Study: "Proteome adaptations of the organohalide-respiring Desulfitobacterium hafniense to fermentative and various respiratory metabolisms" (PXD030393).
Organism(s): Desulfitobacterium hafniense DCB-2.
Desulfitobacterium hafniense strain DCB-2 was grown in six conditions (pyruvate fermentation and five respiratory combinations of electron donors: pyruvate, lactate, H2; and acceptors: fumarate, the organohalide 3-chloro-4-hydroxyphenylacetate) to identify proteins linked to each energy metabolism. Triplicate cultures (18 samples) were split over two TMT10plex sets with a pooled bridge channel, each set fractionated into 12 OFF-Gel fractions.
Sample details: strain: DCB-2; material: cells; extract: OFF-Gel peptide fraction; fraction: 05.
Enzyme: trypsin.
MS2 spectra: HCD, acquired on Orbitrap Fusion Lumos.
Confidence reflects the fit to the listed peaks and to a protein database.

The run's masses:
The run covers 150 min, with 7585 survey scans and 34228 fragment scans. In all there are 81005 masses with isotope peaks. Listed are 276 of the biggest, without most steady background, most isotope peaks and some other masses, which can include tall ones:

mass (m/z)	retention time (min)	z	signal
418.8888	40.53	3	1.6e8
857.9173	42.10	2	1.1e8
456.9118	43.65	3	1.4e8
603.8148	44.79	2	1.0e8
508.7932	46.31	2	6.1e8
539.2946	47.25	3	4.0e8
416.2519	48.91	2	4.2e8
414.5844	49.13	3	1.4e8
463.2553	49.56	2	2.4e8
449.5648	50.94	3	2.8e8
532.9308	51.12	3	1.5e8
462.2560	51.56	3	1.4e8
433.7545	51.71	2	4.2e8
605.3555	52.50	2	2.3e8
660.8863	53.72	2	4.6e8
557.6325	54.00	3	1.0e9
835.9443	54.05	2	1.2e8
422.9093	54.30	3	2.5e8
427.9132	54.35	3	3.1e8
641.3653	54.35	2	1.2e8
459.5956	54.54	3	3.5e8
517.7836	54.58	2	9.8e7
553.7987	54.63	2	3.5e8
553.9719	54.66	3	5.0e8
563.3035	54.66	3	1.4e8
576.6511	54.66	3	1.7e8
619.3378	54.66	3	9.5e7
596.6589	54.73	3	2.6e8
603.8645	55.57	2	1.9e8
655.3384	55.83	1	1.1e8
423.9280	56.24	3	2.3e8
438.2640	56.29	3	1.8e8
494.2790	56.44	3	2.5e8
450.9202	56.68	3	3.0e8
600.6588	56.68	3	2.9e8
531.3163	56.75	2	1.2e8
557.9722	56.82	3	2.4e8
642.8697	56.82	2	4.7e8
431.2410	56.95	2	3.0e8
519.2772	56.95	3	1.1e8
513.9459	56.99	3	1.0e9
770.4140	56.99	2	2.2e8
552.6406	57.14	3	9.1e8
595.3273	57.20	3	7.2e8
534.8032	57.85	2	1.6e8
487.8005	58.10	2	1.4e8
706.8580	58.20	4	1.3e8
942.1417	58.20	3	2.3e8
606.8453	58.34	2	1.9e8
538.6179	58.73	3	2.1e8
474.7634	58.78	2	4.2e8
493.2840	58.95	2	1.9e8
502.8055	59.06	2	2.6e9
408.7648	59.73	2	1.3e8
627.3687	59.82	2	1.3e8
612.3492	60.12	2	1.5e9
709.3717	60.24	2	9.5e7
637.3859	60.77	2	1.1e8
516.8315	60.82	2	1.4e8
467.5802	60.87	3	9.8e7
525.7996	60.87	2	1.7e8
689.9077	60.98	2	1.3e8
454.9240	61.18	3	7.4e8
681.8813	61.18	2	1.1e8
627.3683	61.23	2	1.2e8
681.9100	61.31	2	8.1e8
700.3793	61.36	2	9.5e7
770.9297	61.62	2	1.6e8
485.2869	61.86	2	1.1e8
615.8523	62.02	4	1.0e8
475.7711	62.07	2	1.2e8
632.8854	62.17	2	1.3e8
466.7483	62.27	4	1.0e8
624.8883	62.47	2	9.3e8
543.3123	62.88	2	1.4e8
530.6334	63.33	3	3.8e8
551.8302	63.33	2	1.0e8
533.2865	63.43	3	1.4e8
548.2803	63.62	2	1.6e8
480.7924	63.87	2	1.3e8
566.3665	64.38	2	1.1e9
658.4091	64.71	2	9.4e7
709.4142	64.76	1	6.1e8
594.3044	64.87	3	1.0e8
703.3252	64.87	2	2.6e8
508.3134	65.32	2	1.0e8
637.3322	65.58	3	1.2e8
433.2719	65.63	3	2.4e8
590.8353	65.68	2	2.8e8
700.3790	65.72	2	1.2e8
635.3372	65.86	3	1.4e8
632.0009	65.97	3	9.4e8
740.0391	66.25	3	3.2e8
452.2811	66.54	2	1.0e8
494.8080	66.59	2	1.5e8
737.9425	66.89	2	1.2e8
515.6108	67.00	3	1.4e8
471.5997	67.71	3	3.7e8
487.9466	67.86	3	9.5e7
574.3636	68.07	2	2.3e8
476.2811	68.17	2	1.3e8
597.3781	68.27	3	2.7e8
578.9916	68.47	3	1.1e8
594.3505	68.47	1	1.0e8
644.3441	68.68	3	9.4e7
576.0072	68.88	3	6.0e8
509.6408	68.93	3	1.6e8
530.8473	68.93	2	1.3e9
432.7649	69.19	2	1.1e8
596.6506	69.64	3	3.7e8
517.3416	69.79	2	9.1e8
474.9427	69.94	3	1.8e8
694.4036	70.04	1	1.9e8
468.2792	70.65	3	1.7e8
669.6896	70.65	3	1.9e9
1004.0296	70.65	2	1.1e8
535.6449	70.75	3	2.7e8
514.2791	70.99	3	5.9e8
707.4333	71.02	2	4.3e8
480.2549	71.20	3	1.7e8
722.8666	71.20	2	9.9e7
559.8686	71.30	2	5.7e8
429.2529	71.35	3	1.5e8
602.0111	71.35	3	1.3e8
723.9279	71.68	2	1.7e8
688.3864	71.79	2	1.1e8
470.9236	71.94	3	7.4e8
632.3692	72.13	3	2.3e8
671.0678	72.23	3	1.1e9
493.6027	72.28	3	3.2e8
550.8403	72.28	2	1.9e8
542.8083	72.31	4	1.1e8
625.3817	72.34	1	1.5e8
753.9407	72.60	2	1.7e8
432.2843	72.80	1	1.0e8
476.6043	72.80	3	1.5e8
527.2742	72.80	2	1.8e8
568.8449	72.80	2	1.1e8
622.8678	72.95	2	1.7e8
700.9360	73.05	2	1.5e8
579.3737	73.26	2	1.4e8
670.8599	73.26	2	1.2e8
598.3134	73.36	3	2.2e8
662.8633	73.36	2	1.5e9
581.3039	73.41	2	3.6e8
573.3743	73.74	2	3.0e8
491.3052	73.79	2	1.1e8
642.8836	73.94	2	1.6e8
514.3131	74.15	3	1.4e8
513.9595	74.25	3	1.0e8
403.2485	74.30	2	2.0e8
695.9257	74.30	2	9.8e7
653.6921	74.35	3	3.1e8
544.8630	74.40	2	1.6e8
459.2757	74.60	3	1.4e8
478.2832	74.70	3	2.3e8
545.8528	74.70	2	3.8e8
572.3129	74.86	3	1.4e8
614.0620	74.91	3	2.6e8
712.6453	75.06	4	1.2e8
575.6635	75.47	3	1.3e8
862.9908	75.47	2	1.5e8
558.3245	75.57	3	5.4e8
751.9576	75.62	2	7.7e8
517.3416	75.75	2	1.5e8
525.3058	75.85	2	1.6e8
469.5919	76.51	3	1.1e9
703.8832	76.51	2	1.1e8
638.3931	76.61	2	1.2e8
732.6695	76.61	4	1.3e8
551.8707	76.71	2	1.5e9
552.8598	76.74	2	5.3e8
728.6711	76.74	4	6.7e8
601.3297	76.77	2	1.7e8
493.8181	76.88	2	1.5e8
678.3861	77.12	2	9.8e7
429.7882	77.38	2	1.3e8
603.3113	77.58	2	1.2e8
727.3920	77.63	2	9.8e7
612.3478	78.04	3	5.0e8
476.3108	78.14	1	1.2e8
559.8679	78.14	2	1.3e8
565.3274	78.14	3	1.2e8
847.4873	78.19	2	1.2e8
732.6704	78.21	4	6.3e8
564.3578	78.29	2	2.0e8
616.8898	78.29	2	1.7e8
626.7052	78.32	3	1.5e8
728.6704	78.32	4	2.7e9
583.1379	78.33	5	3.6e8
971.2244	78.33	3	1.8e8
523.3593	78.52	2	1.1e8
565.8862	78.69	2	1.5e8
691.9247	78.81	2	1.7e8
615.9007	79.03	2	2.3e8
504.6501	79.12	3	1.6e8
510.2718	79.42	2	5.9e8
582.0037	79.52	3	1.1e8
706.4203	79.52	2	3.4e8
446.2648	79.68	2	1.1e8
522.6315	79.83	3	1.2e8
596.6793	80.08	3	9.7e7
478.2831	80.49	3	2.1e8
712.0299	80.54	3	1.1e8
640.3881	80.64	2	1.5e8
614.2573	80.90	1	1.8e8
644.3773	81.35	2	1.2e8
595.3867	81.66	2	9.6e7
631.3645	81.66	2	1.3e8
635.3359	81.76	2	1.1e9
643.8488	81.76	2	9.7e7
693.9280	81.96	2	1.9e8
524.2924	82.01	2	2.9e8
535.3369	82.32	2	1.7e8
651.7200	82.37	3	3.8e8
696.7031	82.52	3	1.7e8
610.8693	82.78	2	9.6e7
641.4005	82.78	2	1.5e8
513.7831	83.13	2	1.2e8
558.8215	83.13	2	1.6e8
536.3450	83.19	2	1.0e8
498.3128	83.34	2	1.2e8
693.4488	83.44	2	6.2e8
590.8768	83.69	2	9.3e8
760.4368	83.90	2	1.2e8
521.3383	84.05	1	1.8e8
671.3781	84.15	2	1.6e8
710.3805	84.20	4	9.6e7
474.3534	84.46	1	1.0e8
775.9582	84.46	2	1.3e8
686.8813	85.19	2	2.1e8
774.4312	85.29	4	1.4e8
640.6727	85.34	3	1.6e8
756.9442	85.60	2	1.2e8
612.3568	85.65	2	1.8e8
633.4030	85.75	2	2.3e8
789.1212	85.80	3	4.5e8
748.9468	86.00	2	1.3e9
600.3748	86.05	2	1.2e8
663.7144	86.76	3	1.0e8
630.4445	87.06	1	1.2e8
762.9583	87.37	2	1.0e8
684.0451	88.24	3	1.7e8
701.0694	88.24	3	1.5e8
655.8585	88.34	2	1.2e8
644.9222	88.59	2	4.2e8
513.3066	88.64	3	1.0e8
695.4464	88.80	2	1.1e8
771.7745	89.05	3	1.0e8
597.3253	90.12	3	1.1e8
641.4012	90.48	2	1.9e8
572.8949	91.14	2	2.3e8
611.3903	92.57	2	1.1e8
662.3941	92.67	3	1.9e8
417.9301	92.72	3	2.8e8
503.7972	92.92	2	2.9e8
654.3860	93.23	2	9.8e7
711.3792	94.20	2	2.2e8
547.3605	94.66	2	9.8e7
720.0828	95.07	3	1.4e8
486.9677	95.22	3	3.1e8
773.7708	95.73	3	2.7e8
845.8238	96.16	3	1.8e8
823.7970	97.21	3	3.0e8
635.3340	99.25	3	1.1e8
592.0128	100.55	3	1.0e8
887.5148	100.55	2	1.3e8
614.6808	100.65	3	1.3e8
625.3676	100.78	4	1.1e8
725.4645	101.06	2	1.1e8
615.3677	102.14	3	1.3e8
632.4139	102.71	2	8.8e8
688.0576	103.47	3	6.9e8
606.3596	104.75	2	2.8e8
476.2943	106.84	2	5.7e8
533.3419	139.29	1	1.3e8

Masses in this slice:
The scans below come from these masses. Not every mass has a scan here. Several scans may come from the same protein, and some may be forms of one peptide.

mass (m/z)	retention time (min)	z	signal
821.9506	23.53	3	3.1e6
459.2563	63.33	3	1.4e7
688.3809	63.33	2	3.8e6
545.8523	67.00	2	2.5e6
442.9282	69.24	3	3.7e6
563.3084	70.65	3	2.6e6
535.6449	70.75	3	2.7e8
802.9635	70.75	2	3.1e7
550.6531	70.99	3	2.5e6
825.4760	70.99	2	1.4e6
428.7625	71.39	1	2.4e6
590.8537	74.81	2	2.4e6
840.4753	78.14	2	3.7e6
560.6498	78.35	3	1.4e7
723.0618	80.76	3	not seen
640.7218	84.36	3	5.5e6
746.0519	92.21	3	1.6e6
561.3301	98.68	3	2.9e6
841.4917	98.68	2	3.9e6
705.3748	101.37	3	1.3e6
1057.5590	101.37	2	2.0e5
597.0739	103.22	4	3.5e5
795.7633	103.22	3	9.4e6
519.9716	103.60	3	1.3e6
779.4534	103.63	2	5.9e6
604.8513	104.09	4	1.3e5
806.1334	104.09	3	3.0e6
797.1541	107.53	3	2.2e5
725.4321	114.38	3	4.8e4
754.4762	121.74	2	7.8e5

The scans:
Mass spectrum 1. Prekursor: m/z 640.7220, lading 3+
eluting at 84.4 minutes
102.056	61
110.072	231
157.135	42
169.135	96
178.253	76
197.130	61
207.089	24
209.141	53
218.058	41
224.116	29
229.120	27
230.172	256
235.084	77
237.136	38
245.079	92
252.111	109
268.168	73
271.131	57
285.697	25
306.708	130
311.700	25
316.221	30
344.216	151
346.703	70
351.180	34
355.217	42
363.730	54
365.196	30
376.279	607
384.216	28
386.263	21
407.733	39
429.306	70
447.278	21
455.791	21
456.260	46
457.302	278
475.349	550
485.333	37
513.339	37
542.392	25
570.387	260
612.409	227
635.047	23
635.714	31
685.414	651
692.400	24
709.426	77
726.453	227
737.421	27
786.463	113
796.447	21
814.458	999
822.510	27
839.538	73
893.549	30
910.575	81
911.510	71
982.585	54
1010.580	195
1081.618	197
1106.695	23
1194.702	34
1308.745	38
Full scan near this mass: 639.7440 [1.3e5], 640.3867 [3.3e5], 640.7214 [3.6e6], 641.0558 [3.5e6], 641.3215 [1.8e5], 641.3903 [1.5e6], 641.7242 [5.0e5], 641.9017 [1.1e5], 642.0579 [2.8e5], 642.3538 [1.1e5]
Peak identities:
102.056,imm(E)
110.072,imm(H)
169.135,internal PV-CO
197.130,internal PV
209.141,internal HV-CO
224.116,internal NH-CO
229.120,internal ID
230.172,whole tag
237.136,internal HV
245.079,internal DE
252.111,internal NH
268.168,internal PVA
306.708,y3 2+
316.221,a1
344.216,b1
351.180,internal NHV
355.217,y4-NH3 2+
363.730,y4 2+
365.196,internal INH
376.279,y1
429.306,a2
447.278,y6-NH3 2+
455.791,y6 2+
457.302,b2
475.349,y2
542.392,a3
570.387,b3
612.409,y3
635.047,parent-NH3 3+
685.414,b4
709.426,y4-NH3
726.453,y4
786.463,a5
796.447,b5-H2O
814.458,b5
822.510,y5-NH3
839.538,y5
893.549,y6-NH3
910.575,y6
911.510,b6
982.585,a7
1010.580,b7
1081.618,b8
1106.695,y8
1194.702,b9
1308.745,b10
Interpretation: (tmt)-NLIDEPVAINHVK(tmt)
Assignment confidence: confident
Protein: Hydrogenase, Fe-only (Dhaf_2037, B8FRF9)

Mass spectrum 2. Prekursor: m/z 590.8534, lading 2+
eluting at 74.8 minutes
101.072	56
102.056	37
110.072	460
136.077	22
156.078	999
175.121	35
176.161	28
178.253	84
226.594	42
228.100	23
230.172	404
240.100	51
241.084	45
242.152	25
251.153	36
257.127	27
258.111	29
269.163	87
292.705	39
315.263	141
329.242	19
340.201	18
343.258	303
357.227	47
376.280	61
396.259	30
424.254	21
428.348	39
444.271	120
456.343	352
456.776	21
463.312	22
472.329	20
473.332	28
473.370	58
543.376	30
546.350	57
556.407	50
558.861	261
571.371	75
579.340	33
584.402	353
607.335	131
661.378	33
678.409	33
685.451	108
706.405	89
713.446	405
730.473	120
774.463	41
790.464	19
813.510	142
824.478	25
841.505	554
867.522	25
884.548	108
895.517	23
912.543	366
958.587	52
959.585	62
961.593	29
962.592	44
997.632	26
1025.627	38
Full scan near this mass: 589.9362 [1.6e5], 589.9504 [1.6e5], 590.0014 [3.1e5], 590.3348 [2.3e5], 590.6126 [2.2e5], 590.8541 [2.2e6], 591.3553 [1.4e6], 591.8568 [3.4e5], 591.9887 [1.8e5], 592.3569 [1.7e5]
Peak identities:
101.072,imm(Q)
102.056,imm(E)
110.072,imm(H)
156.078,y1
230.172,whole tag
240.100,internal QE-H2O
242.152,internal LQ
251.153,y2-H2O
258.111,internal QE
269.163,y2
315.263,a1
340.201,y3
343.258,b1
428.348,a2
456.343,b2
556.407,a3
584.402,b3
685.451,a4
713.446,b4
813.510,a5
824.478,b5-NH3
841.505,b5
884.548,a6
895.517,b6-NH3
912.543,b6
997.632,a7
1025.627,b7
Interpretation: (tmt)-ILQEQAIH
Assignment confidence: confident
Protein: Precorrin-6x reductase (Dhaf_1301, B8G239)

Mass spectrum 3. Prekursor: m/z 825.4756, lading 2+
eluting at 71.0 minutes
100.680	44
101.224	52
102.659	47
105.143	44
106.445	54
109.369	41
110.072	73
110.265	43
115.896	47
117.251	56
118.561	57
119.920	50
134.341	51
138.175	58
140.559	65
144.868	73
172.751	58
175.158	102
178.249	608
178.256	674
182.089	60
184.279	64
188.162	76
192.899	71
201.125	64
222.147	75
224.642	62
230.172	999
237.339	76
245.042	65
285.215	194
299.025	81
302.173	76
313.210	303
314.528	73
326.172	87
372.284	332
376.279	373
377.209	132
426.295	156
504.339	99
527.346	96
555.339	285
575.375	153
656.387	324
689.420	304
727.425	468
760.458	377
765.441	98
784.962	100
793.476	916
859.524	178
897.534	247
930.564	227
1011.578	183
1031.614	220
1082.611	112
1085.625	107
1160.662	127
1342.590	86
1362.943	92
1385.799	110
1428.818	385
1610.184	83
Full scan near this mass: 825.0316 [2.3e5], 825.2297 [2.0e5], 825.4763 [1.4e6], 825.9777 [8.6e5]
Peak identities:
230.172,whole tag
376.279,y1
377.209,b1
426.295,b2-CH4SO
504.339,y2
555.339,b3-CH4SO
575.375,y3
656.387,b4-CH4SO
689.420,y4
727.425,b5-CH4SO
760.458,y5
793.476,parent-CH4SO 2+
859.524,y6
897.534,b7-CH4SO
930.564,y7
1011.578,b8-CH4SO
1031.614,y8
1082.611,b9-CH4SO
1160.662,y9
Interpretation: (tmt)-M(ox)IETAVANAQK(tmt)
Assignment confidence: confident
Protein: Methyltransferase type 11 (Dhaf_0334, B8G0Y2)

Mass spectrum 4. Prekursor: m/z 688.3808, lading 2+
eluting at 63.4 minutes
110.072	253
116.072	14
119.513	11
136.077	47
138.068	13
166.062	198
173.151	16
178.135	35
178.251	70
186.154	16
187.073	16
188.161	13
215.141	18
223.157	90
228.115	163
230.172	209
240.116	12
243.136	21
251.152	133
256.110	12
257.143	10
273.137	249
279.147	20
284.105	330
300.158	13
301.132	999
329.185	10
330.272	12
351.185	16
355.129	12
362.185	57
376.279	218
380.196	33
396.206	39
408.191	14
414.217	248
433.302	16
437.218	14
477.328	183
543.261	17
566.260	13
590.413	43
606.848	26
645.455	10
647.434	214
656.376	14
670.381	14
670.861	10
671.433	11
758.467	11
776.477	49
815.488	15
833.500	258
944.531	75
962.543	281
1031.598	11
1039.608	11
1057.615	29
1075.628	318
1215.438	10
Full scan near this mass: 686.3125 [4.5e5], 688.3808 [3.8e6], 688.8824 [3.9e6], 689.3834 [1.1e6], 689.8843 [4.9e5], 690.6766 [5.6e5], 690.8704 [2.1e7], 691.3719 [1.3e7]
Peak identities:
110.072,imm(H)
136.077,imm(Y)
187.073,internal EG
215.141,internal LT
223.157,internal HL-CO
230.172,whole tag
243.136,internal LE
251.152,internal HL
273.137,a2
300.158,internal LEG
301.132,b2
362.185,internal HLE-H2O
376.279,y1
380.196,internal HLE
396.206,b3-H2O
414.217,b3
437.218,internal HLEG
477.328,y2
543.261,b4
590.413,y3
606.848,y9 2+
647.434,y4
758.467,y5-H2O
776.477,y5
815.488,y6-H2O
833.500,y6
944.531,y7-H2O
962.543,y7
1057.615,y8-H2O
1075.628,y8
Interpretation: YHLEGEGLTK(tmt)
Assignment confidence: confident
Protein: Enolase 2 (eno2, Q24MW5)

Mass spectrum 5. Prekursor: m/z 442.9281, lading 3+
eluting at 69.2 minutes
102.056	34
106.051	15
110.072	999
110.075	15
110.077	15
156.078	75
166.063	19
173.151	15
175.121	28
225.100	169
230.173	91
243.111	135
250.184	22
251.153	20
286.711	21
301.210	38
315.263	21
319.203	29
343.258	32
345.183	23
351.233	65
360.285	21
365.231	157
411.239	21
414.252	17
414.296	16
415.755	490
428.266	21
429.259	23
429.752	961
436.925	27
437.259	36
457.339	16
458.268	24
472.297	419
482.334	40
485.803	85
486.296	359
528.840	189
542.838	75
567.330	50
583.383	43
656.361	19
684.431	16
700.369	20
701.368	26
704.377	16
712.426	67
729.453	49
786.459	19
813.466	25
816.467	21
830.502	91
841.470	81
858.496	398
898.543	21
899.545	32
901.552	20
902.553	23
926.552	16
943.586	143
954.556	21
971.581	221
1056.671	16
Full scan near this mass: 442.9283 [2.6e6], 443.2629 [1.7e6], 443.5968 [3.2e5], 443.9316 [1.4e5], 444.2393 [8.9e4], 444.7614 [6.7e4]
Peak identities:
102.056,imm(E)
106.051,y1
110.072,imm(H)
225.100,y2-H2O
230.173,whole tag
243.111,y2
250.184,b2 2+
251.153,internal IH
315.263,a1
343.258,b1
365.231,b4 2+
429.752,b5 2+
436.925,parent-H2O 3+
437.259,parent-H2O 3+ iso1
482.334,b2-NH3
486.296,b6 2+
542.838,b7 2+
583.383,b3-NH3
712.426,b4-NH3
729.453,b4
830.502,a5
841.470,b5-NH3
858.496,b5
943.586,a6
954.556,b6-NH3
971.581,b6
Interpretation: (tmt)-IRTEELIHS
Assignment confidence: confident
Protein: 1-deoxy-D-xylulose 5-phosphate reductoisomerase (dxr, B8FR31)

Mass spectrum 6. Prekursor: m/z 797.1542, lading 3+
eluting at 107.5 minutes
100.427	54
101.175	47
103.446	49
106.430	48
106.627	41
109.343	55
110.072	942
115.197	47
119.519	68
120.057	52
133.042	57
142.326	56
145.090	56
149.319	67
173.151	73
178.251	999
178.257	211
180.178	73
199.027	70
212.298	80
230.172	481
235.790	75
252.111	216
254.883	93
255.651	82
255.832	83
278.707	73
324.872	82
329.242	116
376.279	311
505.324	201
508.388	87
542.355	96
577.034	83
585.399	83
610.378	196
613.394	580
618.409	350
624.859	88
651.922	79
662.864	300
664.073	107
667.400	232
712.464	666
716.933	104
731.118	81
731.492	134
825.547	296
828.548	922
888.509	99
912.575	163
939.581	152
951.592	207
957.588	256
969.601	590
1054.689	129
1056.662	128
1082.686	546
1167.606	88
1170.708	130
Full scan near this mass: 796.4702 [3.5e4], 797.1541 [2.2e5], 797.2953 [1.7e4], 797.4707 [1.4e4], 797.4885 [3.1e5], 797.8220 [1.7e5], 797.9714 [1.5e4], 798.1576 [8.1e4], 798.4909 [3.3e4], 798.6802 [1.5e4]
Peak identities:
110.072,imm(H)
230.172,whole tag
252.111,internal HN
329.242,b1
376.279,y1
505.324,y2
542.355,b3
585.399,a4
610.378,b10 2+
613.394,b4
618.409,y3
667.400,b11 2+
712.464,b5
716.933,b12 2+
731.492,y4
825.547,b6
828.548,y5
912.575,b7
939.581,y6-H2O
951.592,b8-H2O
957.588,y6
969.601,b8
1054.689,a9
1056.662,y7
1082.686,b9
1170.708,y8
Interpretation: (tmt)-VNVAVISGLHNVEPILEK(tmt)
Assignment confidence: confident
Protein: Hydrogenase, Fe-only (Dhaf_2037, B8FRF9)

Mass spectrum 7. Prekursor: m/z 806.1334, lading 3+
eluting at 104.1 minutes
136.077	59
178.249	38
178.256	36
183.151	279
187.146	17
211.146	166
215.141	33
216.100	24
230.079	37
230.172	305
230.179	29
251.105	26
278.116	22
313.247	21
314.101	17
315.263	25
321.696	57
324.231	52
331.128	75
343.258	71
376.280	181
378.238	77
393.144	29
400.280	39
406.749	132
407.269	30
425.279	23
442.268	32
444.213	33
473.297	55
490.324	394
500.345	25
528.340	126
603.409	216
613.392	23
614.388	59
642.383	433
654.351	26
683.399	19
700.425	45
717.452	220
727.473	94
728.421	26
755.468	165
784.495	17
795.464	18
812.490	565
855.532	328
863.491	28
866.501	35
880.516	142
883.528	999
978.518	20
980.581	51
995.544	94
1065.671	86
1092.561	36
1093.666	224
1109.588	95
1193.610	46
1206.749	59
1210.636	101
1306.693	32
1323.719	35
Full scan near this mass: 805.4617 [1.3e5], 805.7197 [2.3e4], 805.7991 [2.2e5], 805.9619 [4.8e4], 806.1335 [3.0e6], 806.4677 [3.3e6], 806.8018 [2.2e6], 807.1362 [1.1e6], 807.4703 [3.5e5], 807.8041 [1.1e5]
Peak identities:
136.077,imm(Y)
183.151,internal PI-CO
187.146,internal LT-CO
211.146,internal PI
215.141,internal LT
216.100,internal TN
230.079,internal ND
230.172,whole tag
278.116,internal YN
315.263,a1
324.231,internal PIL
331.128,internal TND
343.258,b1
376.280,y1
393.144,internal NDY
400.280,b2
425.279,internal PILT
442.268,internal ILTN
444.213,internal LTND
473.297,y2-NH3
490.324,y2
500.345,a3
528.340,b3
603.409,y3
614.388,a4
642.383,b4
654.351,internal PILTND
700.425,y4-NH3
717.452,y4
727.473,a5
755.468,b5
784.495,a6
795.464,b6-NH3
812.490,b6
855.532,a7
863.491,y5-NH3
866.501,b7-NH3
880.516,y5
883.528,b7
978.518,y6-NH3
980.581,b8
995.544,y6
1065.671,a9
1092.561,y7-NH3
1093.666,b9
1109.588,y7
1193.610,y8-NH3
1206.749,b10
1210.636,y8
1306.693,y9-NH3
1323.719,y9
Interpretation: (tmt)-LGQNLGAPILTNDYNLNK(tmt)
Assignment confidence: confident
Protein: PilT protein domain protein (Dhaf_0393, B8G1T7)

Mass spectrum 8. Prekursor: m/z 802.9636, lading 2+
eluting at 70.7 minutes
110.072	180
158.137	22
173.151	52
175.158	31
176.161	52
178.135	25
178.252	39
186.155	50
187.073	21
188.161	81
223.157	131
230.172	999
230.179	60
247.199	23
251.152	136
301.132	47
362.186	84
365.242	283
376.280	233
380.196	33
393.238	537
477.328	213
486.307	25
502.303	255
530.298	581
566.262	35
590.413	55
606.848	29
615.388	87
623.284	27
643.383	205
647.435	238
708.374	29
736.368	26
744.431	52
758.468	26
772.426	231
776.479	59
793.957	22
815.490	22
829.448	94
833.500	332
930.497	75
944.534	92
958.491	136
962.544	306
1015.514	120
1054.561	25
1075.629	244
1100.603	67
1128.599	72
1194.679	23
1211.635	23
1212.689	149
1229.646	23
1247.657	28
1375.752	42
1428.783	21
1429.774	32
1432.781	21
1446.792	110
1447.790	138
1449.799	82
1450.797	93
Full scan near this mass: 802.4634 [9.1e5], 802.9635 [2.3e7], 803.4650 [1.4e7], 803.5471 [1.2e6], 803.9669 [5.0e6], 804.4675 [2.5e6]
Relative to scan 4, this peptide measures about 229.17 Da heavier. Shared peaks include that scan's y2, y3, y4, y5, y6, y7, y8 and y9 2+. Moved by the same mass: scan 4's b2 to 530.298, b3 to 643.383, b4 to 772.426.
Peak identities:
110.072,imm(H)
187.073,internal EG
223.157,internal HL-CO
230.172,whole tag
251.152,internal HL
362.186,internal HLE-H2O
365.242,a1
376.280,y1
380.196,internal HLE
393.238,b1
477.328,y2
502.303,a2
530.298,b2
590.413,y3
606.848,y9 2+
615.388,a3
643.383,b3
647.435,y4
744.431,a4
758.468,y5-H2O
772.426,b4
776.479,y5
793.957,parent-H2O 2+
815.490,y6-H2O
829.448,b5
833.500,y6
930.497,a6
944.534,y7-H2O
958.491,b6
962.544,y7
1015.514,b7
1075.629,y8
1100.603,a8
1128.599,b8
1194.679,y9-H2O
1211.635,b9-H2O
1212.689,y9
1229.646,b9
Interpretation: (tmt)-YHLEGEGLTK(tmt)
Assignment confidence: confident
Protein: Enolase 2 (eno2, Q24MW5)

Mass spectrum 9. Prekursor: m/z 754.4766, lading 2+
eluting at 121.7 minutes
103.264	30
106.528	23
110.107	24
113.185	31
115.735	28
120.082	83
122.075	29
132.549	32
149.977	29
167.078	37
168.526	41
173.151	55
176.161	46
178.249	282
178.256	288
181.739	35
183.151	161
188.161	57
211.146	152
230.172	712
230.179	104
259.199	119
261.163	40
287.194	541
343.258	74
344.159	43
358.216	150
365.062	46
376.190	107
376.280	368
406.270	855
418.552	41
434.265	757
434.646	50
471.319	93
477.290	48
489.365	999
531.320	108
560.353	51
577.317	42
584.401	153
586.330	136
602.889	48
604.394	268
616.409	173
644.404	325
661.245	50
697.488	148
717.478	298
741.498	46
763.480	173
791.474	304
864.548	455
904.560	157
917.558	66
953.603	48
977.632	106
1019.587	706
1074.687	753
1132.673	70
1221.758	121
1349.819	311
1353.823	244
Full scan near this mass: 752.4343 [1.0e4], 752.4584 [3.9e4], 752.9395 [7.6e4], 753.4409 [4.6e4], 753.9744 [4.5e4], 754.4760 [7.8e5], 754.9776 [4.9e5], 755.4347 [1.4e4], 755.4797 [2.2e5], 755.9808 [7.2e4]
Peak identities:
120.082,imm(F)
183.151,internal PI-CO
211.146,internal PI
230.172,whole tag
259.199,a1
261.163,internal IF
287.194,b1
358.216,internal FPI
376.190,internal FLD
376.280,y1
406.270,a2
434.265,b2
489.365,y2
531.320,b3
586.330,internal PIFLD
604.394,y3
616.409,a4
644.404,b4
717.478,y4
763.480,a5
791.474,b5
864.548,y5
904.560,b6
977.632,y6
1019.587,b7
1074.687,y7
1132.673,b8
1221.758,y8
Interpretation: (tmt)-GFPIFLDLK(tmt)
Assignment confidence: confident
Protein: Orotidine 5'-phosphate decarboxylase (pyrF, B8FT07)

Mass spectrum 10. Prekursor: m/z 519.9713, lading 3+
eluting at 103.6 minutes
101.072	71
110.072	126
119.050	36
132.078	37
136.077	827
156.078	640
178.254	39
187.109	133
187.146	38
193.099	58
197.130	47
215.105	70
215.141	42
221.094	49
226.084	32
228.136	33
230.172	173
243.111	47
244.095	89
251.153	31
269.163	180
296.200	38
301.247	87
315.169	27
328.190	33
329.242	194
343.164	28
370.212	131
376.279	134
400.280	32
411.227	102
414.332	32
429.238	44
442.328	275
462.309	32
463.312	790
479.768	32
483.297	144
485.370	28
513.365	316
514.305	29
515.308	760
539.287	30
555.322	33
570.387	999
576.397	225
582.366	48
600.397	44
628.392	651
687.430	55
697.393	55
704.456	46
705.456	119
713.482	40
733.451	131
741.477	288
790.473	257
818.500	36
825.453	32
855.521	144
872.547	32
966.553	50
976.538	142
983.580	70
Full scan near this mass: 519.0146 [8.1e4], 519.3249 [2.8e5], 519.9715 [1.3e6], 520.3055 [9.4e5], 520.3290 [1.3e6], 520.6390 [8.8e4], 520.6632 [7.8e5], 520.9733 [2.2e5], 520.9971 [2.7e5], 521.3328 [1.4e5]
Peak identities:
110.072,imm(H)
136.077,imm(Y)
156.078,y1
187.109,internal DV-CO
187.146,internal LT-CO
193.099,internal GY-CO
197.130,internal LT-H2O
215.105,internal DV
215.141,internal LT
221.094,internal GY
230.172,whole tag
244.095,internal GAD
251.153,y2-H2O
269.163,y2
301.247,a1
328.190,internal DVL
329.242,b1
343.164,internal GADV
370.212,y3
414.332,a2
429.238,internal DVLT
442.328,b2
483.297,y4
485.370,a3
513.365,b3
570.387,b4
582.366,y5
697.393,y6
705.456,a5
733.451,b5
790.473,b6
825.453,y8
976.538,b8
Interpretation: (tmt)-VLAGYGADVLTIH
Assignment confidence: confident
Protein: Orotidine 5'-phosphate decarboxylase (pyrF, B8FT07)

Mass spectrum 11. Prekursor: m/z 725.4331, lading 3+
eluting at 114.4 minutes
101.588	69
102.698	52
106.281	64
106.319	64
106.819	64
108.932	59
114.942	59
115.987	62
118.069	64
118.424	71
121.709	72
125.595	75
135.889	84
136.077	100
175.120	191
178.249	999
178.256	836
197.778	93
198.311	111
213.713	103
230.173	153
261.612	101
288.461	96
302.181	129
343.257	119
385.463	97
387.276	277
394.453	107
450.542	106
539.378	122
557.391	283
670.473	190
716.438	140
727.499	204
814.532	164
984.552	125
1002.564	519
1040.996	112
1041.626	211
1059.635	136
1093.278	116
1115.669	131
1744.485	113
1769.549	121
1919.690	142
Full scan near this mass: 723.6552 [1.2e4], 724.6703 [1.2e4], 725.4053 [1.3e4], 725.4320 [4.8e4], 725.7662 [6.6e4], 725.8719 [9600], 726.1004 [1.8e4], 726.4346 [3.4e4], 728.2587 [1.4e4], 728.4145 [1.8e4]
Peak identities:
175.120,y1
230.173,whole tag
343.257,b1
387.276,y3
539.378,b3-H2O
557.391,b3
670.473,b4
716.438,y6
727.499,b5
814.532,b6
984.552,y9-H2O
1002.564,y9
1041.626,b9-H2O
1059.635,b9
Interpretation: (tmt)-LTILGSTGSIGTQTLDIVR
Assignment confidence: confident
Protein: 1-deoxy-D-xylulose 5-phosphate reductoisomerase (dxr, B8FR31)

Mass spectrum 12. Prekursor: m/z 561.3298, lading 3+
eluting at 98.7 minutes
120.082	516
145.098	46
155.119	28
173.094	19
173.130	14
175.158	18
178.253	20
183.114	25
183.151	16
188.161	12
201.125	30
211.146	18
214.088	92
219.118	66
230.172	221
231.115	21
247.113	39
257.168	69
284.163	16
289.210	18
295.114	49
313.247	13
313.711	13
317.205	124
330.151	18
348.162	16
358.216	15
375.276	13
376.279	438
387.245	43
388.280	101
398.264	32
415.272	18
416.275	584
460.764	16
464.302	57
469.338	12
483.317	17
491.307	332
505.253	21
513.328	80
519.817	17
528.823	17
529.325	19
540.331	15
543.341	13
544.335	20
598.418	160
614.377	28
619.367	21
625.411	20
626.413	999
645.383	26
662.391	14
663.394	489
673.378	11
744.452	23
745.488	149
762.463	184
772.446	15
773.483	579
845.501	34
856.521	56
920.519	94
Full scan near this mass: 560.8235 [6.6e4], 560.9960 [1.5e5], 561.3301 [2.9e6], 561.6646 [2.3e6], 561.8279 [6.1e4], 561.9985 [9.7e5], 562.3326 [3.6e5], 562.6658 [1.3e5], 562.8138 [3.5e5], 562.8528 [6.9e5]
Peak identities:
120.082,imm(F)
145.098,internal TA-CO
173.094,internal TA
173.130,internal VT-CO
183.114,internal VT-H2O
183.151,internal PL-CO
201.125,internal VT
211.146,internal PL
219.118,internal M(ox)V-CO
230.172,whole tag
247.113,internal M(ox)V
289.210,a1
295.114,internal FM(ox)
317.205,b1
330.151,internal M(ox)VT-H2O
348.162,internal M(ox)VT
358.216,internal PLF
376.279,y1
388.280,a2
398.264,b2-H2O
416.275,b2
491.307,y2
505.253,internal PLFM(ox)
513.328,b3
544.335,y3-H2O
598.418,a4
626.413,b4
645.383,y4-H2O
663.394,y4
744.452,y5-H2O
745.488,a5
762.463,y5
773.483,b5
845.501,y6-CH4SO
856.521,b6-CH4SO
920.519,b6
Interpretation: (tmt)-SVPLFM(ox)VTADK(tmt)
Assignment confidence: confident
Protein: Methyltransferase type 11 (Dhaf_0334, B8G0Y2)

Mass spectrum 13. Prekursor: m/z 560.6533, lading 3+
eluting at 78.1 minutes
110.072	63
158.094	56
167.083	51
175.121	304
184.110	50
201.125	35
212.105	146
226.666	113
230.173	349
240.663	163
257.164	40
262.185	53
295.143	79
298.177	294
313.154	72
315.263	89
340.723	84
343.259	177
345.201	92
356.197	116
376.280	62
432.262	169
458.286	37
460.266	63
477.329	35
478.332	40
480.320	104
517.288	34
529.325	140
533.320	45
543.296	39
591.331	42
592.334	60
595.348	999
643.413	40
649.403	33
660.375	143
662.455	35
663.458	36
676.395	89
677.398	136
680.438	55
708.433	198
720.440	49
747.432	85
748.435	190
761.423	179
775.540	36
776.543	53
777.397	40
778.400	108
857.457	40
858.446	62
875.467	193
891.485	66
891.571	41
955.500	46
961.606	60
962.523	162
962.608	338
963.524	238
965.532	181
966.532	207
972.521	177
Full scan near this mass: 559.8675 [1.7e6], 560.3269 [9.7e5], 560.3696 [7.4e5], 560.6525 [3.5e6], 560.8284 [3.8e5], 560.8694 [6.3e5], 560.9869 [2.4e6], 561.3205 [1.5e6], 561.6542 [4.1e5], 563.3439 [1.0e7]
Peak identities:
110.072,imm(H)
158.094,y1-NH3
175.121,y1
184.110,internal PN-CO
201.125,internal TV
212.105,internal PN
230.173,whole tag
240.663,b2 2+
257.164,y2-NH3
295.143,internal PNT-H2O
298.177,b3 2+
313.154,internal PNT
315.263,a1
343.259,b1
432.262,y4
460.266,b6 2+
480.320,b2
543.296,y5-H2O
595.348,b3
660.375,y6
680.438,a4
708.433,b4
761.423,y7
857.457,y8-H2O
858.446,y8-NH3
875.467,y8
955.500,y9-NH3
972.521,y9
Interpretation: (tmt)-LHDIPNTVESAVR
Assignment confidence: confident
Protein: Orotidine 5'-phosphate decarboxylase (pyrF, B8FT07)

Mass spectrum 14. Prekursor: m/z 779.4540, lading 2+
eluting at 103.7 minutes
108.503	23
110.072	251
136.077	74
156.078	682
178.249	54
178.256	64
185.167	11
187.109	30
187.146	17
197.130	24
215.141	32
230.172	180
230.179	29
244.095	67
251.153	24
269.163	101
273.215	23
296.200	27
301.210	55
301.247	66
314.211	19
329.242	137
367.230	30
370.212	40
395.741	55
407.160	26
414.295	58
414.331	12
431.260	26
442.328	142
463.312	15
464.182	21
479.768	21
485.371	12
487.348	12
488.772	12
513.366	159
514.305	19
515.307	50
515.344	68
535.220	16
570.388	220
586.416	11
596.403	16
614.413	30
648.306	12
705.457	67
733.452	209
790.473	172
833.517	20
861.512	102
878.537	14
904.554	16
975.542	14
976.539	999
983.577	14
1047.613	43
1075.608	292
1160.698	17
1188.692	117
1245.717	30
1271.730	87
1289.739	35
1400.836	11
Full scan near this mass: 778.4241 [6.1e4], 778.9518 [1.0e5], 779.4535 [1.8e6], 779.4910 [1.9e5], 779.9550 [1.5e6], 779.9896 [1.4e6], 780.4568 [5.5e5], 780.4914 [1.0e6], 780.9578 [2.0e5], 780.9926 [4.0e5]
Same neutral mass as scan 10, at another charge and at about the same time. Shared peaks include scan 10's b3, b4, b5, b6, b8, y1, y2 and y3.
Peak identities:
110.072,imm(H)
136.077,imm(Y)
156.078,y1
187.146,internal LT-CO
197.130,internal LT-H2O
215.141,internal LT
230.172,whole tag
244.095,internal GAD
251.153,y2-H2O
269.163,y2
296.200,internal VLT-H2O
301.247,a1
314.211,internal VLT
329.242,b1
370.212,y3
407.160,internal YGAD
414.331,a2
442.328,b2
485.371,a3
513.366,b3
570.388,b4
705.457,a5
733.452,b5
790.473,b6
833.517,a7
861.512,b7
976.539,b8
1047.613,a9
1075.608,b9
1160.698,a10
1188.692,b10
1271.730,b11-H2O
1289.739,b11
Interpretation: (tmt)-VLAGYGADVLTIH
Assignment confidence: confident
Protein: Orotidine 5'-phosphate decarboxylase (pyrF, B8FT07)

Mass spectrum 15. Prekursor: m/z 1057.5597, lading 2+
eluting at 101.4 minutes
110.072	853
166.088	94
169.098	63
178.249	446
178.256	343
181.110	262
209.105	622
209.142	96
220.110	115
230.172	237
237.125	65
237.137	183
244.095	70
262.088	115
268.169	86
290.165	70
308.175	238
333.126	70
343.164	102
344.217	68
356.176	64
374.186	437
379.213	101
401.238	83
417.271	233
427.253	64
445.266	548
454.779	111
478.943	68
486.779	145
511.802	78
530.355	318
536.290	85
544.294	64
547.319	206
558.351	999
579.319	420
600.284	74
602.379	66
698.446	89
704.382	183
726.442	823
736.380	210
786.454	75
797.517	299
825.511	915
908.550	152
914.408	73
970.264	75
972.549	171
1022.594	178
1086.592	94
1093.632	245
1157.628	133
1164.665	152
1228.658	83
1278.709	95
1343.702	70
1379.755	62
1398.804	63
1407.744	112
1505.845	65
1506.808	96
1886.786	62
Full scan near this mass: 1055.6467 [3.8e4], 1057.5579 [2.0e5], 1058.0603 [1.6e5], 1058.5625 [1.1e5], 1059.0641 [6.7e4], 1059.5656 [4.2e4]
Peak identities:
110.072,imm(H)
166.088,y1
169.098,internal PA
181.110,internal HA-CO
209.105,internal HA
209.142,internal VH-CO
230.172,whole tag
237.125,y2
237.137,internal VH
244.095,internal NE
262.088,internal M(ox)N
268.169,internal PAV
308.175,internal AVH
333.126,internal M(ox)NA
343.164,internal NEV
344.217,b2
356.176,y3-H2O
374.186,y3
379.213,internal AVHA
417.271,a3
427.253,b3-H2O
445.266,b3
530.355,a4
544.294,y5
558.351,b4
600.284,internal PAVM(ox)NA
698.446,a6
726.442,b6
797.517,a7
825.511,b7
908.550,b8-CH4SO
972.549,b8
1022.594,b9-CH4SO
1086.592,b9
1093.632,b10-CH4SO
1157.628,b10
1164.665,b11-CH4SO
1228.658,b11
1278.709,b12-CH4SO
Interpretation: (tmt)-GGTLPAVM(ox)NAANEVAVHAF
Assignment confidence: confident
Protein: 1-deoxy-D-xylulose 5-phosphate reductoisomerase (dxr, B8FR31)

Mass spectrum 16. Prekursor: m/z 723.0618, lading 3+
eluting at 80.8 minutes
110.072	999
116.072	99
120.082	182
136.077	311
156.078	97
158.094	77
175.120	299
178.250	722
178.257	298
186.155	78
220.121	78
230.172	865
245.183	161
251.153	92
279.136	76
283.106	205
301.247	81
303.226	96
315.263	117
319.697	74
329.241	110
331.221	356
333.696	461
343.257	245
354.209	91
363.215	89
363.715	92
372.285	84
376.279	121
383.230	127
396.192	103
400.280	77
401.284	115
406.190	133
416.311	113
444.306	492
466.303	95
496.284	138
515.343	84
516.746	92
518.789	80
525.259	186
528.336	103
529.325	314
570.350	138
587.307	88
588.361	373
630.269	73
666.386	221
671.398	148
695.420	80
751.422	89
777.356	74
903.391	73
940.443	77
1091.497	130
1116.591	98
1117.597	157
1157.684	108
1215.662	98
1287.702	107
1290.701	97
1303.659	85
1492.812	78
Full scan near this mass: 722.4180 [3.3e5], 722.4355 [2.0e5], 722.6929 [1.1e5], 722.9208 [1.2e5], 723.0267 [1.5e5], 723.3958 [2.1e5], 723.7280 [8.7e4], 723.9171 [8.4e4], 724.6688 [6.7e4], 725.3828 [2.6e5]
Peak identities:
110.072,imm(H)
158.094,y1-NH3
175.120,y1
230.172,whole tag
315.263,a1
333.696,b4 2+
343.257,b1
372.285,a2
383.230,b5 2+
400.280,b2
406.190,y3
529.325,b3
666.386,b4
1091.497,y11
1303.659,y13
Interpretation: (tmt)-LGEHVVVIGGGNTAIDC(cam)AR
Assignment confidence: confident
Protein: Hydrogenase, Fe-only (Dhaf_2037, B8FRF9)

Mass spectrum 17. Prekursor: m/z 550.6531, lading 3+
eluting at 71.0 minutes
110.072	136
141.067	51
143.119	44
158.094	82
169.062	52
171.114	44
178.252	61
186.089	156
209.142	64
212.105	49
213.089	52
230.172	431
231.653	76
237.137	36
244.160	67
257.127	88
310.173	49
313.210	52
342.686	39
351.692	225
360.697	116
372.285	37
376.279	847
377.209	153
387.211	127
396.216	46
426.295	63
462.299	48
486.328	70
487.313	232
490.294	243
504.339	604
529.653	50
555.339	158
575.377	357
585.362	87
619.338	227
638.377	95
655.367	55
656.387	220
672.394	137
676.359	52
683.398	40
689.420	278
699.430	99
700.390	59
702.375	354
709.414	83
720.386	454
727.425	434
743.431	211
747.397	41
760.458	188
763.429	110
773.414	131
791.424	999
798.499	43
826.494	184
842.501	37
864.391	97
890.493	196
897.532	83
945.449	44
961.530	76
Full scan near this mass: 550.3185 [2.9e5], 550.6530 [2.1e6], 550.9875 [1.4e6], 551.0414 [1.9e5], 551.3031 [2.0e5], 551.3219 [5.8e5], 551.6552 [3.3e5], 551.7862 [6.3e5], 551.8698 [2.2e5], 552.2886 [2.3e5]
The same neutral mass as scan 3, in a different charge state and at about the same time. The peaks in common include that scan's b1, y1, y2, y3, y4 and y5.
Peak identities:
143.119,internal AV-CO
158.094,internal AN-CO
171.114,internal AV
186.089,internal AN
230.172,whole tag
244.160,y2-NH3 2+
257.127,internal ANA
376.279,y1
377.209,b1
426.295,b2-CH4SO
462.299,a2
486.328,y2-H2O
487.313,y2-NH3
490.294,b2
504.339,y2
555.339,b3-CH4SO
575.377,y3
619.338,b3
656.387,b4-CH4SO
672.394,y4-NH3
689.420,y4
702.375,b4-H2O
720.386,b4
727.425,b5-CH4SO
743.431,y5-NH3
760.458,y5
763.429,a5
773.414,b5-H2O
791.424,b5
826.494,b6-CH4SO
842.501,y6-NH3
890.493,b6
897.532,b7-CH4SO
961.530,b7
Interpretation: (tmt)-M(ox)IETAVANAQK(tmt)
Assignment confidence: confident
Protein: Methyltransferase type 11 (Dhaf_0334, B8G0Y2)

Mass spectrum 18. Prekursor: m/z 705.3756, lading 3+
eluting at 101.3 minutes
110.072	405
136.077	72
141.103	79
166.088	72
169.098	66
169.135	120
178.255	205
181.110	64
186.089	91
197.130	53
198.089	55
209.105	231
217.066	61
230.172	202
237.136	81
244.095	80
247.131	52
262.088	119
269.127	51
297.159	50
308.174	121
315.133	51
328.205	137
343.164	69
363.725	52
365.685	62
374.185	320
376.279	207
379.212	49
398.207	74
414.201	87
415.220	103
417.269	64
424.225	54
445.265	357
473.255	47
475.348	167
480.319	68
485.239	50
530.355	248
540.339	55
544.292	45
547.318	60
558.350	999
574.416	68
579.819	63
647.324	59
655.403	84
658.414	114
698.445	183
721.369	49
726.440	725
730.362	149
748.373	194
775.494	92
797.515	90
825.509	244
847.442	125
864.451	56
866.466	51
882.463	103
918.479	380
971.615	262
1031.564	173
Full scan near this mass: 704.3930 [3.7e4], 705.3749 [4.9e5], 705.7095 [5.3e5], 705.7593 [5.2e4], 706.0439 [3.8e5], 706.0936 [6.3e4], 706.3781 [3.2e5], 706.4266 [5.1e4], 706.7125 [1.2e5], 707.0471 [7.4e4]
The same neutral mass as scan 15, in a different charge state and at about the same time. Shared peaks include that scan's b3, b4, b6, b7, y1, y3 and y5.
Peak identities:
110.072,imm(H)
166.088,y1
230.172,whole tag
308.174,internal AVH
315.133,internal ANE
343.164,internal NEV
374.185,y3
379.212,internal AVHA
414.201,internal ANEV
417.269,a3
445.265,b3
473.255,y4
530.355,a4
540.339,b4-H2O
544.292,y5
558.350,b4
655.403,b5
698.445,a6
726.440,b6
730.362,y14 2+
797.515,a7
825.509,b7
Interpretation: (tmt)-GGTLPAVM(ox)NAANEVAVHAF
Assignment confidence: confident
Protein: 1-deoxy-D-xylulose 5-phosphate reductoisomerase (dxr, B8FR31)

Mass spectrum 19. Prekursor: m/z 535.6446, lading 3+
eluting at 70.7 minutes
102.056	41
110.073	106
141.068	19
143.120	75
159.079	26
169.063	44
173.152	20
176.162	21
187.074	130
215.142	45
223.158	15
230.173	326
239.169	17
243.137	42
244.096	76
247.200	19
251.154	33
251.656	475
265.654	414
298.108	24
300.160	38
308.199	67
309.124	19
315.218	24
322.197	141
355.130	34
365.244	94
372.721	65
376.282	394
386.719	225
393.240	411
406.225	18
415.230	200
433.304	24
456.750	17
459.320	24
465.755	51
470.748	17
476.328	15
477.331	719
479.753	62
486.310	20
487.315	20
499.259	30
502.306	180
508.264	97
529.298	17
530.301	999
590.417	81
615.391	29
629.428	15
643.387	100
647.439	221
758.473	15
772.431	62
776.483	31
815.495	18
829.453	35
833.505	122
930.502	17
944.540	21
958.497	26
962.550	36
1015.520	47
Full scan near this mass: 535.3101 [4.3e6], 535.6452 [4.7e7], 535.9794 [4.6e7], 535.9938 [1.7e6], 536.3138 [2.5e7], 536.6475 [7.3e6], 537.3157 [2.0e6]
The same neutral mass as scan 8, in a different charge state and at about the same time. Shared peaks include that scan's b7, y1, y2, y3, y4, y5, y6 and y7.
Peak identities:
102.056,imm(E)
110.073,imm(H)
159.079,internal EG-CO
169.063,internal EG-H2O
187.074,internal EG
215.142,internal LT
223.158,internal HL-CO
230.173,whole tag
239.169,y2 2+
243.137,internal LE
244.096,internal GEG
251.154,internal HL
265.654,b2 2+
300.160,internal LEG
315.218,y4-H2O 2+
322.197,b3 2+
365.244,a1
376.282,y1
386.719,b4 2+
393.240,b1
406.225,b5-H2O 2+
415.230,b5 2+
459.320,y2-H2O
470.748,b6-H2O 2+
477.331,y2
479.753,b6 2+
499.259,b7-H2O 2+
502.306,a2
508.264,b7 2+
530.301,b2
590.417,y3
615.391,a3
629.428,y4-H2O
643.387,b3
647.439,y4
758.473,y5-H2O
772.431,b4
776.483,y5
815.495,y6-H2O
829.453,b5
833.505,y6
930.502,a6
944.540,y7-H2O
958.497,b6
962.550,y7
1015.520,b7
Interpretation: (tmt)-YHLEGEGLTK(tmt)
Assignment confidence: confident
Protein: Enolase 2 (eno2, Q24MW5)

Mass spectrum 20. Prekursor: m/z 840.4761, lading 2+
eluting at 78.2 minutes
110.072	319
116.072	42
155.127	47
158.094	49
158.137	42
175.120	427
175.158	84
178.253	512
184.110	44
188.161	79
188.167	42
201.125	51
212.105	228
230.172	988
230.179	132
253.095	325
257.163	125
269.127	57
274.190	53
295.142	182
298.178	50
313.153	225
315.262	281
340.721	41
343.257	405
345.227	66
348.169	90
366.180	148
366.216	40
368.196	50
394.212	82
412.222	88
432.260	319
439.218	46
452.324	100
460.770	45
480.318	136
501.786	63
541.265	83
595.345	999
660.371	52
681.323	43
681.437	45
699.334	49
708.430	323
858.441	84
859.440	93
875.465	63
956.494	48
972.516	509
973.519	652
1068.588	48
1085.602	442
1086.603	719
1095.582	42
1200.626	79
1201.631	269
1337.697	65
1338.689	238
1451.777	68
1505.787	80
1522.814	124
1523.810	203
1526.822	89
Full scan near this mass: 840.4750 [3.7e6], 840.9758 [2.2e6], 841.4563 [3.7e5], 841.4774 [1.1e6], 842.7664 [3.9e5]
The same neutral mass as scan 13, at another charge and at about the same time. The peaks in common include that scan's b2, b3, b4, y1, y4, y6, y8 and y9.
Peak identities:
110.072,imm(H)
158.094,y1-NH3
175.120,y1
184.110,internal PN-CO
201.125,internal TV
212.105,internal PN
230.172,whole tag
253.095,internal HD
257.163,y2-NH3
274.190,y2
295.142,internal PNT-H2O
313.153,internal PNT
315.262,a1
343.257,b1
345.227,y3
366.180,internal HDI
412.222,internal PNTV
432.260,y4
452.324,a2
480.318,b2
501.786,b7-H2O 2+
541.265,internal PNTVE
595.345,b3
660.371,y6
708.430,b4
858.441,y8-NH3
875.465,y8
972.516,y9
1085.602,y10
1200.626,y11
1337.697,y12
Interpretation: (tmt)-LHDIPNTVESAVR
Assignment confidence: confident
Protein: Orotidine 5'-phosphate decarboxylase (pyrF, B8FT07)

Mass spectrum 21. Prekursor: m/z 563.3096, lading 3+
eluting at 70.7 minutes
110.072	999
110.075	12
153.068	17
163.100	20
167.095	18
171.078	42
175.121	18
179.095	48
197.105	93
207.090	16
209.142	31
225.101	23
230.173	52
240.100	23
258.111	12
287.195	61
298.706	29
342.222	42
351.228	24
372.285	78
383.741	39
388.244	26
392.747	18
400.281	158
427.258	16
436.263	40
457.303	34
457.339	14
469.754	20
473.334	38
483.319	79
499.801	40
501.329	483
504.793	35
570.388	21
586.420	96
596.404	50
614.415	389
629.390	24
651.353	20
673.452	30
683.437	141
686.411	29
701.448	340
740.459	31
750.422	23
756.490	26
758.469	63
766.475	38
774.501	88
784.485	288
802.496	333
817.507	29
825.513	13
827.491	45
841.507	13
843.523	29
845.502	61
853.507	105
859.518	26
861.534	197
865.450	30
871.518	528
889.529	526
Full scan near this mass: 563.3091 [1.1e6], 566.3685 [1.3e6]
Peak identities:
110.072,imm(H)
175.121,y1
230.173,whole tag
388.244,b2
469.754,b7 2+
473.334,a3
483.319,b3-H2O
501.329,b3
629.390,b4
651.353,y5
686.411,b5
750.422,y6
865.450,y7
Interpretation: (tmt)-SAIQGHDVTVFER
Assignment confidence: leaning
Protein: Hydrogenase, Fe-only (Dhaf_2037, B8FRF9), if the peptide is right

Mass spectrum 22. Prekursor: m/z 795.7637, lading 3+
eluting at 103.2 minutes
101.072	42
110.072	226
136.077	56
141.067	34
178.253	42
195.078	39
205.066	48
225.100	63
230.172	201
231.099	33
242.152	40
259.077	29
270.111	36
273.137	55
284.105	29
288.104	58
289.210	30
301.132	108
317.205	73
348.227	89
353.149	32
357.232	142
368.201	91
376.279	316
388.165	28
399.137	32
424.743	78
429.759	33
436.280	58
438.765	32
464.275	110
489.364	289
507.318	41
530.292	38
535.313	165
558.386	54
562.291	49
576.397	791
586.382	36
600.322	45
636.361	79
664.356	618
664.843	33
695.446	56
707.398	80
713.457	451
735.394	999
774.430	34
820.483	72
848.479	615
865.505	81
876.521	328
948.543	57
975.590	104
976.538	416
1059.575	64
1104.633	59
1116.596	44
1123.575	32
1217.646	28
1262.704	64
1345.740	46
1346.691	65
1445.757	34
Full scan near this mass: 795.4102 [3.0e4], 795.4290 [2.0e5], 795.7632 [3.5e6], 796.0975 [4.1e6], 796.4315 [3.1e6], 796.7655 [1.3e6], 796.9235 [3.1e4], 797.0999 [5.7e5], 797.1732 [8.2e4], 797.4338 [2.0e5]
Peak identities:
101.072,imm(Q)
110.072,imm(H)
136.077,imm(Y)
205.066,internal M(ox)G
225.100,internal HS
230.172,whole tag
231.099,internal TE
242.152,internal LQ
273.137,internal YH-CO
289.210,a1
301.132,internal YH
317.205,b1
348.227,y4-H2O 2+
357.232,y4 2+
376.279,y1
388.165,internal YHS
429.759,y5-H2O 2+
436.280,a2
438.765,y5 2+
464.275,b2
489.364,y2
507.318,a3
535.313,b3
558.386,y3-H2O
576.397,y3
636.361,a4
664.356,b4
695.446,y4-H2O
707.398,a5
713.457,y4
735.394,b5
774.430,parent-CH4SO 3+
820.483,a6
848.479,b6
876.521,y5
948.543,a7
975.590,y6
976.538,b7
1059.575,b8-CH4SO
1104.633,y7
1116.596,b9-CH4SO
1123.575,b8
1217.646,b10-CH4SO
1262.704,y9
1345.740,y10-CH4SO
1346.691,b11-CH4SO
1445.757,b12-CH4SO
Interpretation: (tmt)-SFAEALQM(ox)GTEVYHSLK(tmt)
Assignment confidence: confident
Protein: Enolase 2 (eno2, Q24MW5)

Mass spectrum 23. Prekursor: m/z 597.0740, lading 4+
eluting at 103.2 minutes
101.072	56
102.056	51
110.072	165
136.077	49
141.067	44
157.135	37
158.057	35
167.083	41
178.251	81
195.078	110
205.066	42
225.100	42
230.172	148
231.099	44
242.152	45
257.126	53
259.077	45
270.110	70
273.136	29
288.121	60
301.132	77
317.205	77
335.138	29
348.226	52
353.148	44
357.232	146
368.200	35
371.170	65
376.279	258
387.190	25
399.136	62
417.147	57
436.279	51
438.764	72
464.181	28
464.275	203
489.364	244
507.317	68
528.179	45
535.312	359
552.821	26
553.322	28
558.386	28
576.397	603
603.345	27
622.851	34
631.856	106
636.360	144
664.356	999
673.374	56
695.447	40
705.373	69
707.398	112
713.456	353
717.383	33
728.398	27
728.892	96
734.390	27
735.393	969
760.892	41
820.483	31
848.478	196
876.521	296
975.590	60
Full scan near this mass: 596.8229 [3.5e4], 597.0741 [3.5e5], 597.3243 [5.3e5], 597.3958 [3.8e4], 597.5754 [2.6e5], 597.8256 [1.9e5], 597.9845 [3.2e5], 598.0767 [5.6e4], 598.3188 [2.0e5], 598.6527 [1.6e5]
The same neutral mass as scan 22, in a different charge state and at about the same time. Recurring here: that scan's y1, y2, y3, y4, y4 2+, y5, y5 2+ and y6.
Peak identities:
101.072,imm(Q)
102.056,imm(E)
110.072,imm(H)
136.077,imm(Y)
205.066,internal M(ox)G
225.100,internal HS
230.172,whole tag
231.099,internal TE
242.152,internal LQ
270.110,internal GTE-H2O
273.136,internal YH-CO
288.121,internal GTE
301.132,internal YH
317.205,b1
348.226,y4-H2O 2+
357.232,y4 2+
376.279,y1
387.190,internal GTEV
436.279,a2
438.764,y5 2+
464.275,b2
489.364,y2
507.317,a3
535.312,b3
552.821,y7 2+
553.322,y7 2+ iso1
558.386,y3-H2O
576.397,y3
603.345,y8 2+
622.851,y9-H2O 2+
631.856,y9 2+
636.360,a4
664.356,b4
673.374,y10-CH4SO 2+
695.447,y4-H2O
705.373,y10 2+
707.398,a5
713.456,y4
717.383,b5-H2O
735.393,b5
760.892,y11-NH3 2+
820.483,a6
848.478,b6
876.521,y5
975.590,y6
Interpretation: (tmt)-SFAEALQM(ox)GTEVYHSLK(tmt)
Assignment confidence: confident
Protein: Enolase 2 (eno2, Q24MW5)

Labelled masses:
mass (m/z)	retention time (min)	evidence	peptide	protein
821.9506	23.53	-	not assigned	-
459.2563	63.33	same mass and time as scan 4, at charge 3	YHLEGEGLTK(tmt)	eno2
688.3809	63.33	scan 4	YHLEGEGLTK(tmt)	eno2
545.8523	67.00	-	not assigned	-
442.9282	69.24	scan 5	(tmt)-IRTEELIHS	dxr
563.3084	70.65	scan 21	(tmt)-SAIQGHDVTVFER (uncertain)	Hydrogenase, Fe-only (B8FRF9), if the peptide is right
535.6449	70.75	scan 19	(tmt)-YHLEGEGLTK(tmt)	eno2
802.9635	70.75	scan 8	(tmt)-YHLEGEGLTK(tmt)	eno2
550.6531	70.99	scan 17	(tmt)-M(ox)IETAVANAQK(tmt)	Methyltransferase type 11 (B8G0Y2)
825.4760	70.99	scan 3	(tmt)-M(ox)IETAVANAQK(tmt)	Methyltransferase type 11 (B8G0Y2)
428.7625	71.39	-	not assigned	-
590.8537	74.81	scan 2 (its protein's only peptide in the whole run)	(tmt)-ILQEQAIH	Precorrin-6x reductase (B8G239) (rests on one peptide)
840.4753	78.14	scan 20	(tmt)-LHDIPNTVESAVR	pyrF
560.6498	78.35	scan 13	(tmt)-LHDIPNTVESAVR	pyrF
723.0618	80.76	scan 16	(tmt)-LGEHVVVIGGGNTAIDC(cam)AR	Hydrogenase, Fe-only (B8FRF9)
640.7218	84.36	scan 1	(tmt)-NLIDEPVAINHVK(tmt)	Hydrogenase, Fe-only (B8FRF9)
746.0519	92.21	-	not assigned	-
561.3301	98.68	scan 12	(tmt)-SVPLFM(ox)VTADK(tmt)	Methyltransferase type 11 (B8G0Y2)
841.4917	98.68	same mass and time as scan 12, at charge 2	(tmt)-SVPLFM(ox)VTADK(tmt)	Methyltransferase type 11 (B8G0Y2)
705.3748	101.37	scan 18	(tmt)-GGTLPAVM(ox)NAANEVAVHAF	dxr
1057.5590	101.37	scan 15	(tmt)-GGTLPAVM(ox)NAANEVAVHAF	dxr
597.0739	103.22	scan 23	(tmt)-SFAEALQM(ox)GTEVYHSLK(tmt)	eno2
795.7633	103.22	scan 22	(tmt)-SFAEALQM(ox)GTEVYHSLK(tmt)	eno2
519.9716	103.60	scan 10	(tmt)-VLAGYGADVLTIH	pyrF
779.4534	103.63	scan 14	(tmt)-VLAGYGADVLTIH	pyrF
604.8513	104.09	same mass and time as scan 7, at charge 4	(tmt)-LGQNLGAPILTNDYNLNK(tmt)	PilT protein domain protein (B8G1T7)
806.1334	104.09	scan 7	(tmt)-LGQNLGAPILTNDYNLNK(tmt)	PilT protein domain protein (B8G1T7)
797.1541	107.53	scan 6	(tmt)-VNVAVISGLHNVEPILEK(tmt)	Hydrogenase, Fe-only (B8FRF9)
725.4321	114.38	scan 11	(tmt)-LTILGSTGSIGTQTLDIVR	dxr
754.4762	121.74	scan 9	(tmt)-GFPIFLDLK(tmt)	pyrF

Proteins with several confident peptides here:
- Scans 1, 6 and 16: 3 peptides of Hydrogenase, Fe-only (Dhaf_2037, B8FRF9). These scans cover residues 167-179, 331-349 and 948-965 of its 1150 residues. Scan 21 may belong here too.
- Scans 3, 12 and 17: 2 peptides of Methyltransferase type 11 (Dhaf_0334, B8G0Y2). These scans cover residues 81-91 and 240-250 of its 257 residues.
- Scans 4, 8, 19, 22 and 23: 2 peptides of Enolase 2 (eno2, Q24MW5). These scans cover residues 174-190 and 254-263 of its 425 residues.
- Scans 5, 11, 15 and 18: 3 peptides of 1-deoxy-D-xylulose 5-phosphate reductoisomerase (dxr, B8FR31). These scans cover residues 4-22, 314-332 and 373-381 of its 381 residues.
- Scans 9, 10, 13, 14 and 20: 3 peptides of Orotidine 5'-phosphate decarboxylase (pyrF, B8FT07). These scans cover residues 62-96 of its 242 residues.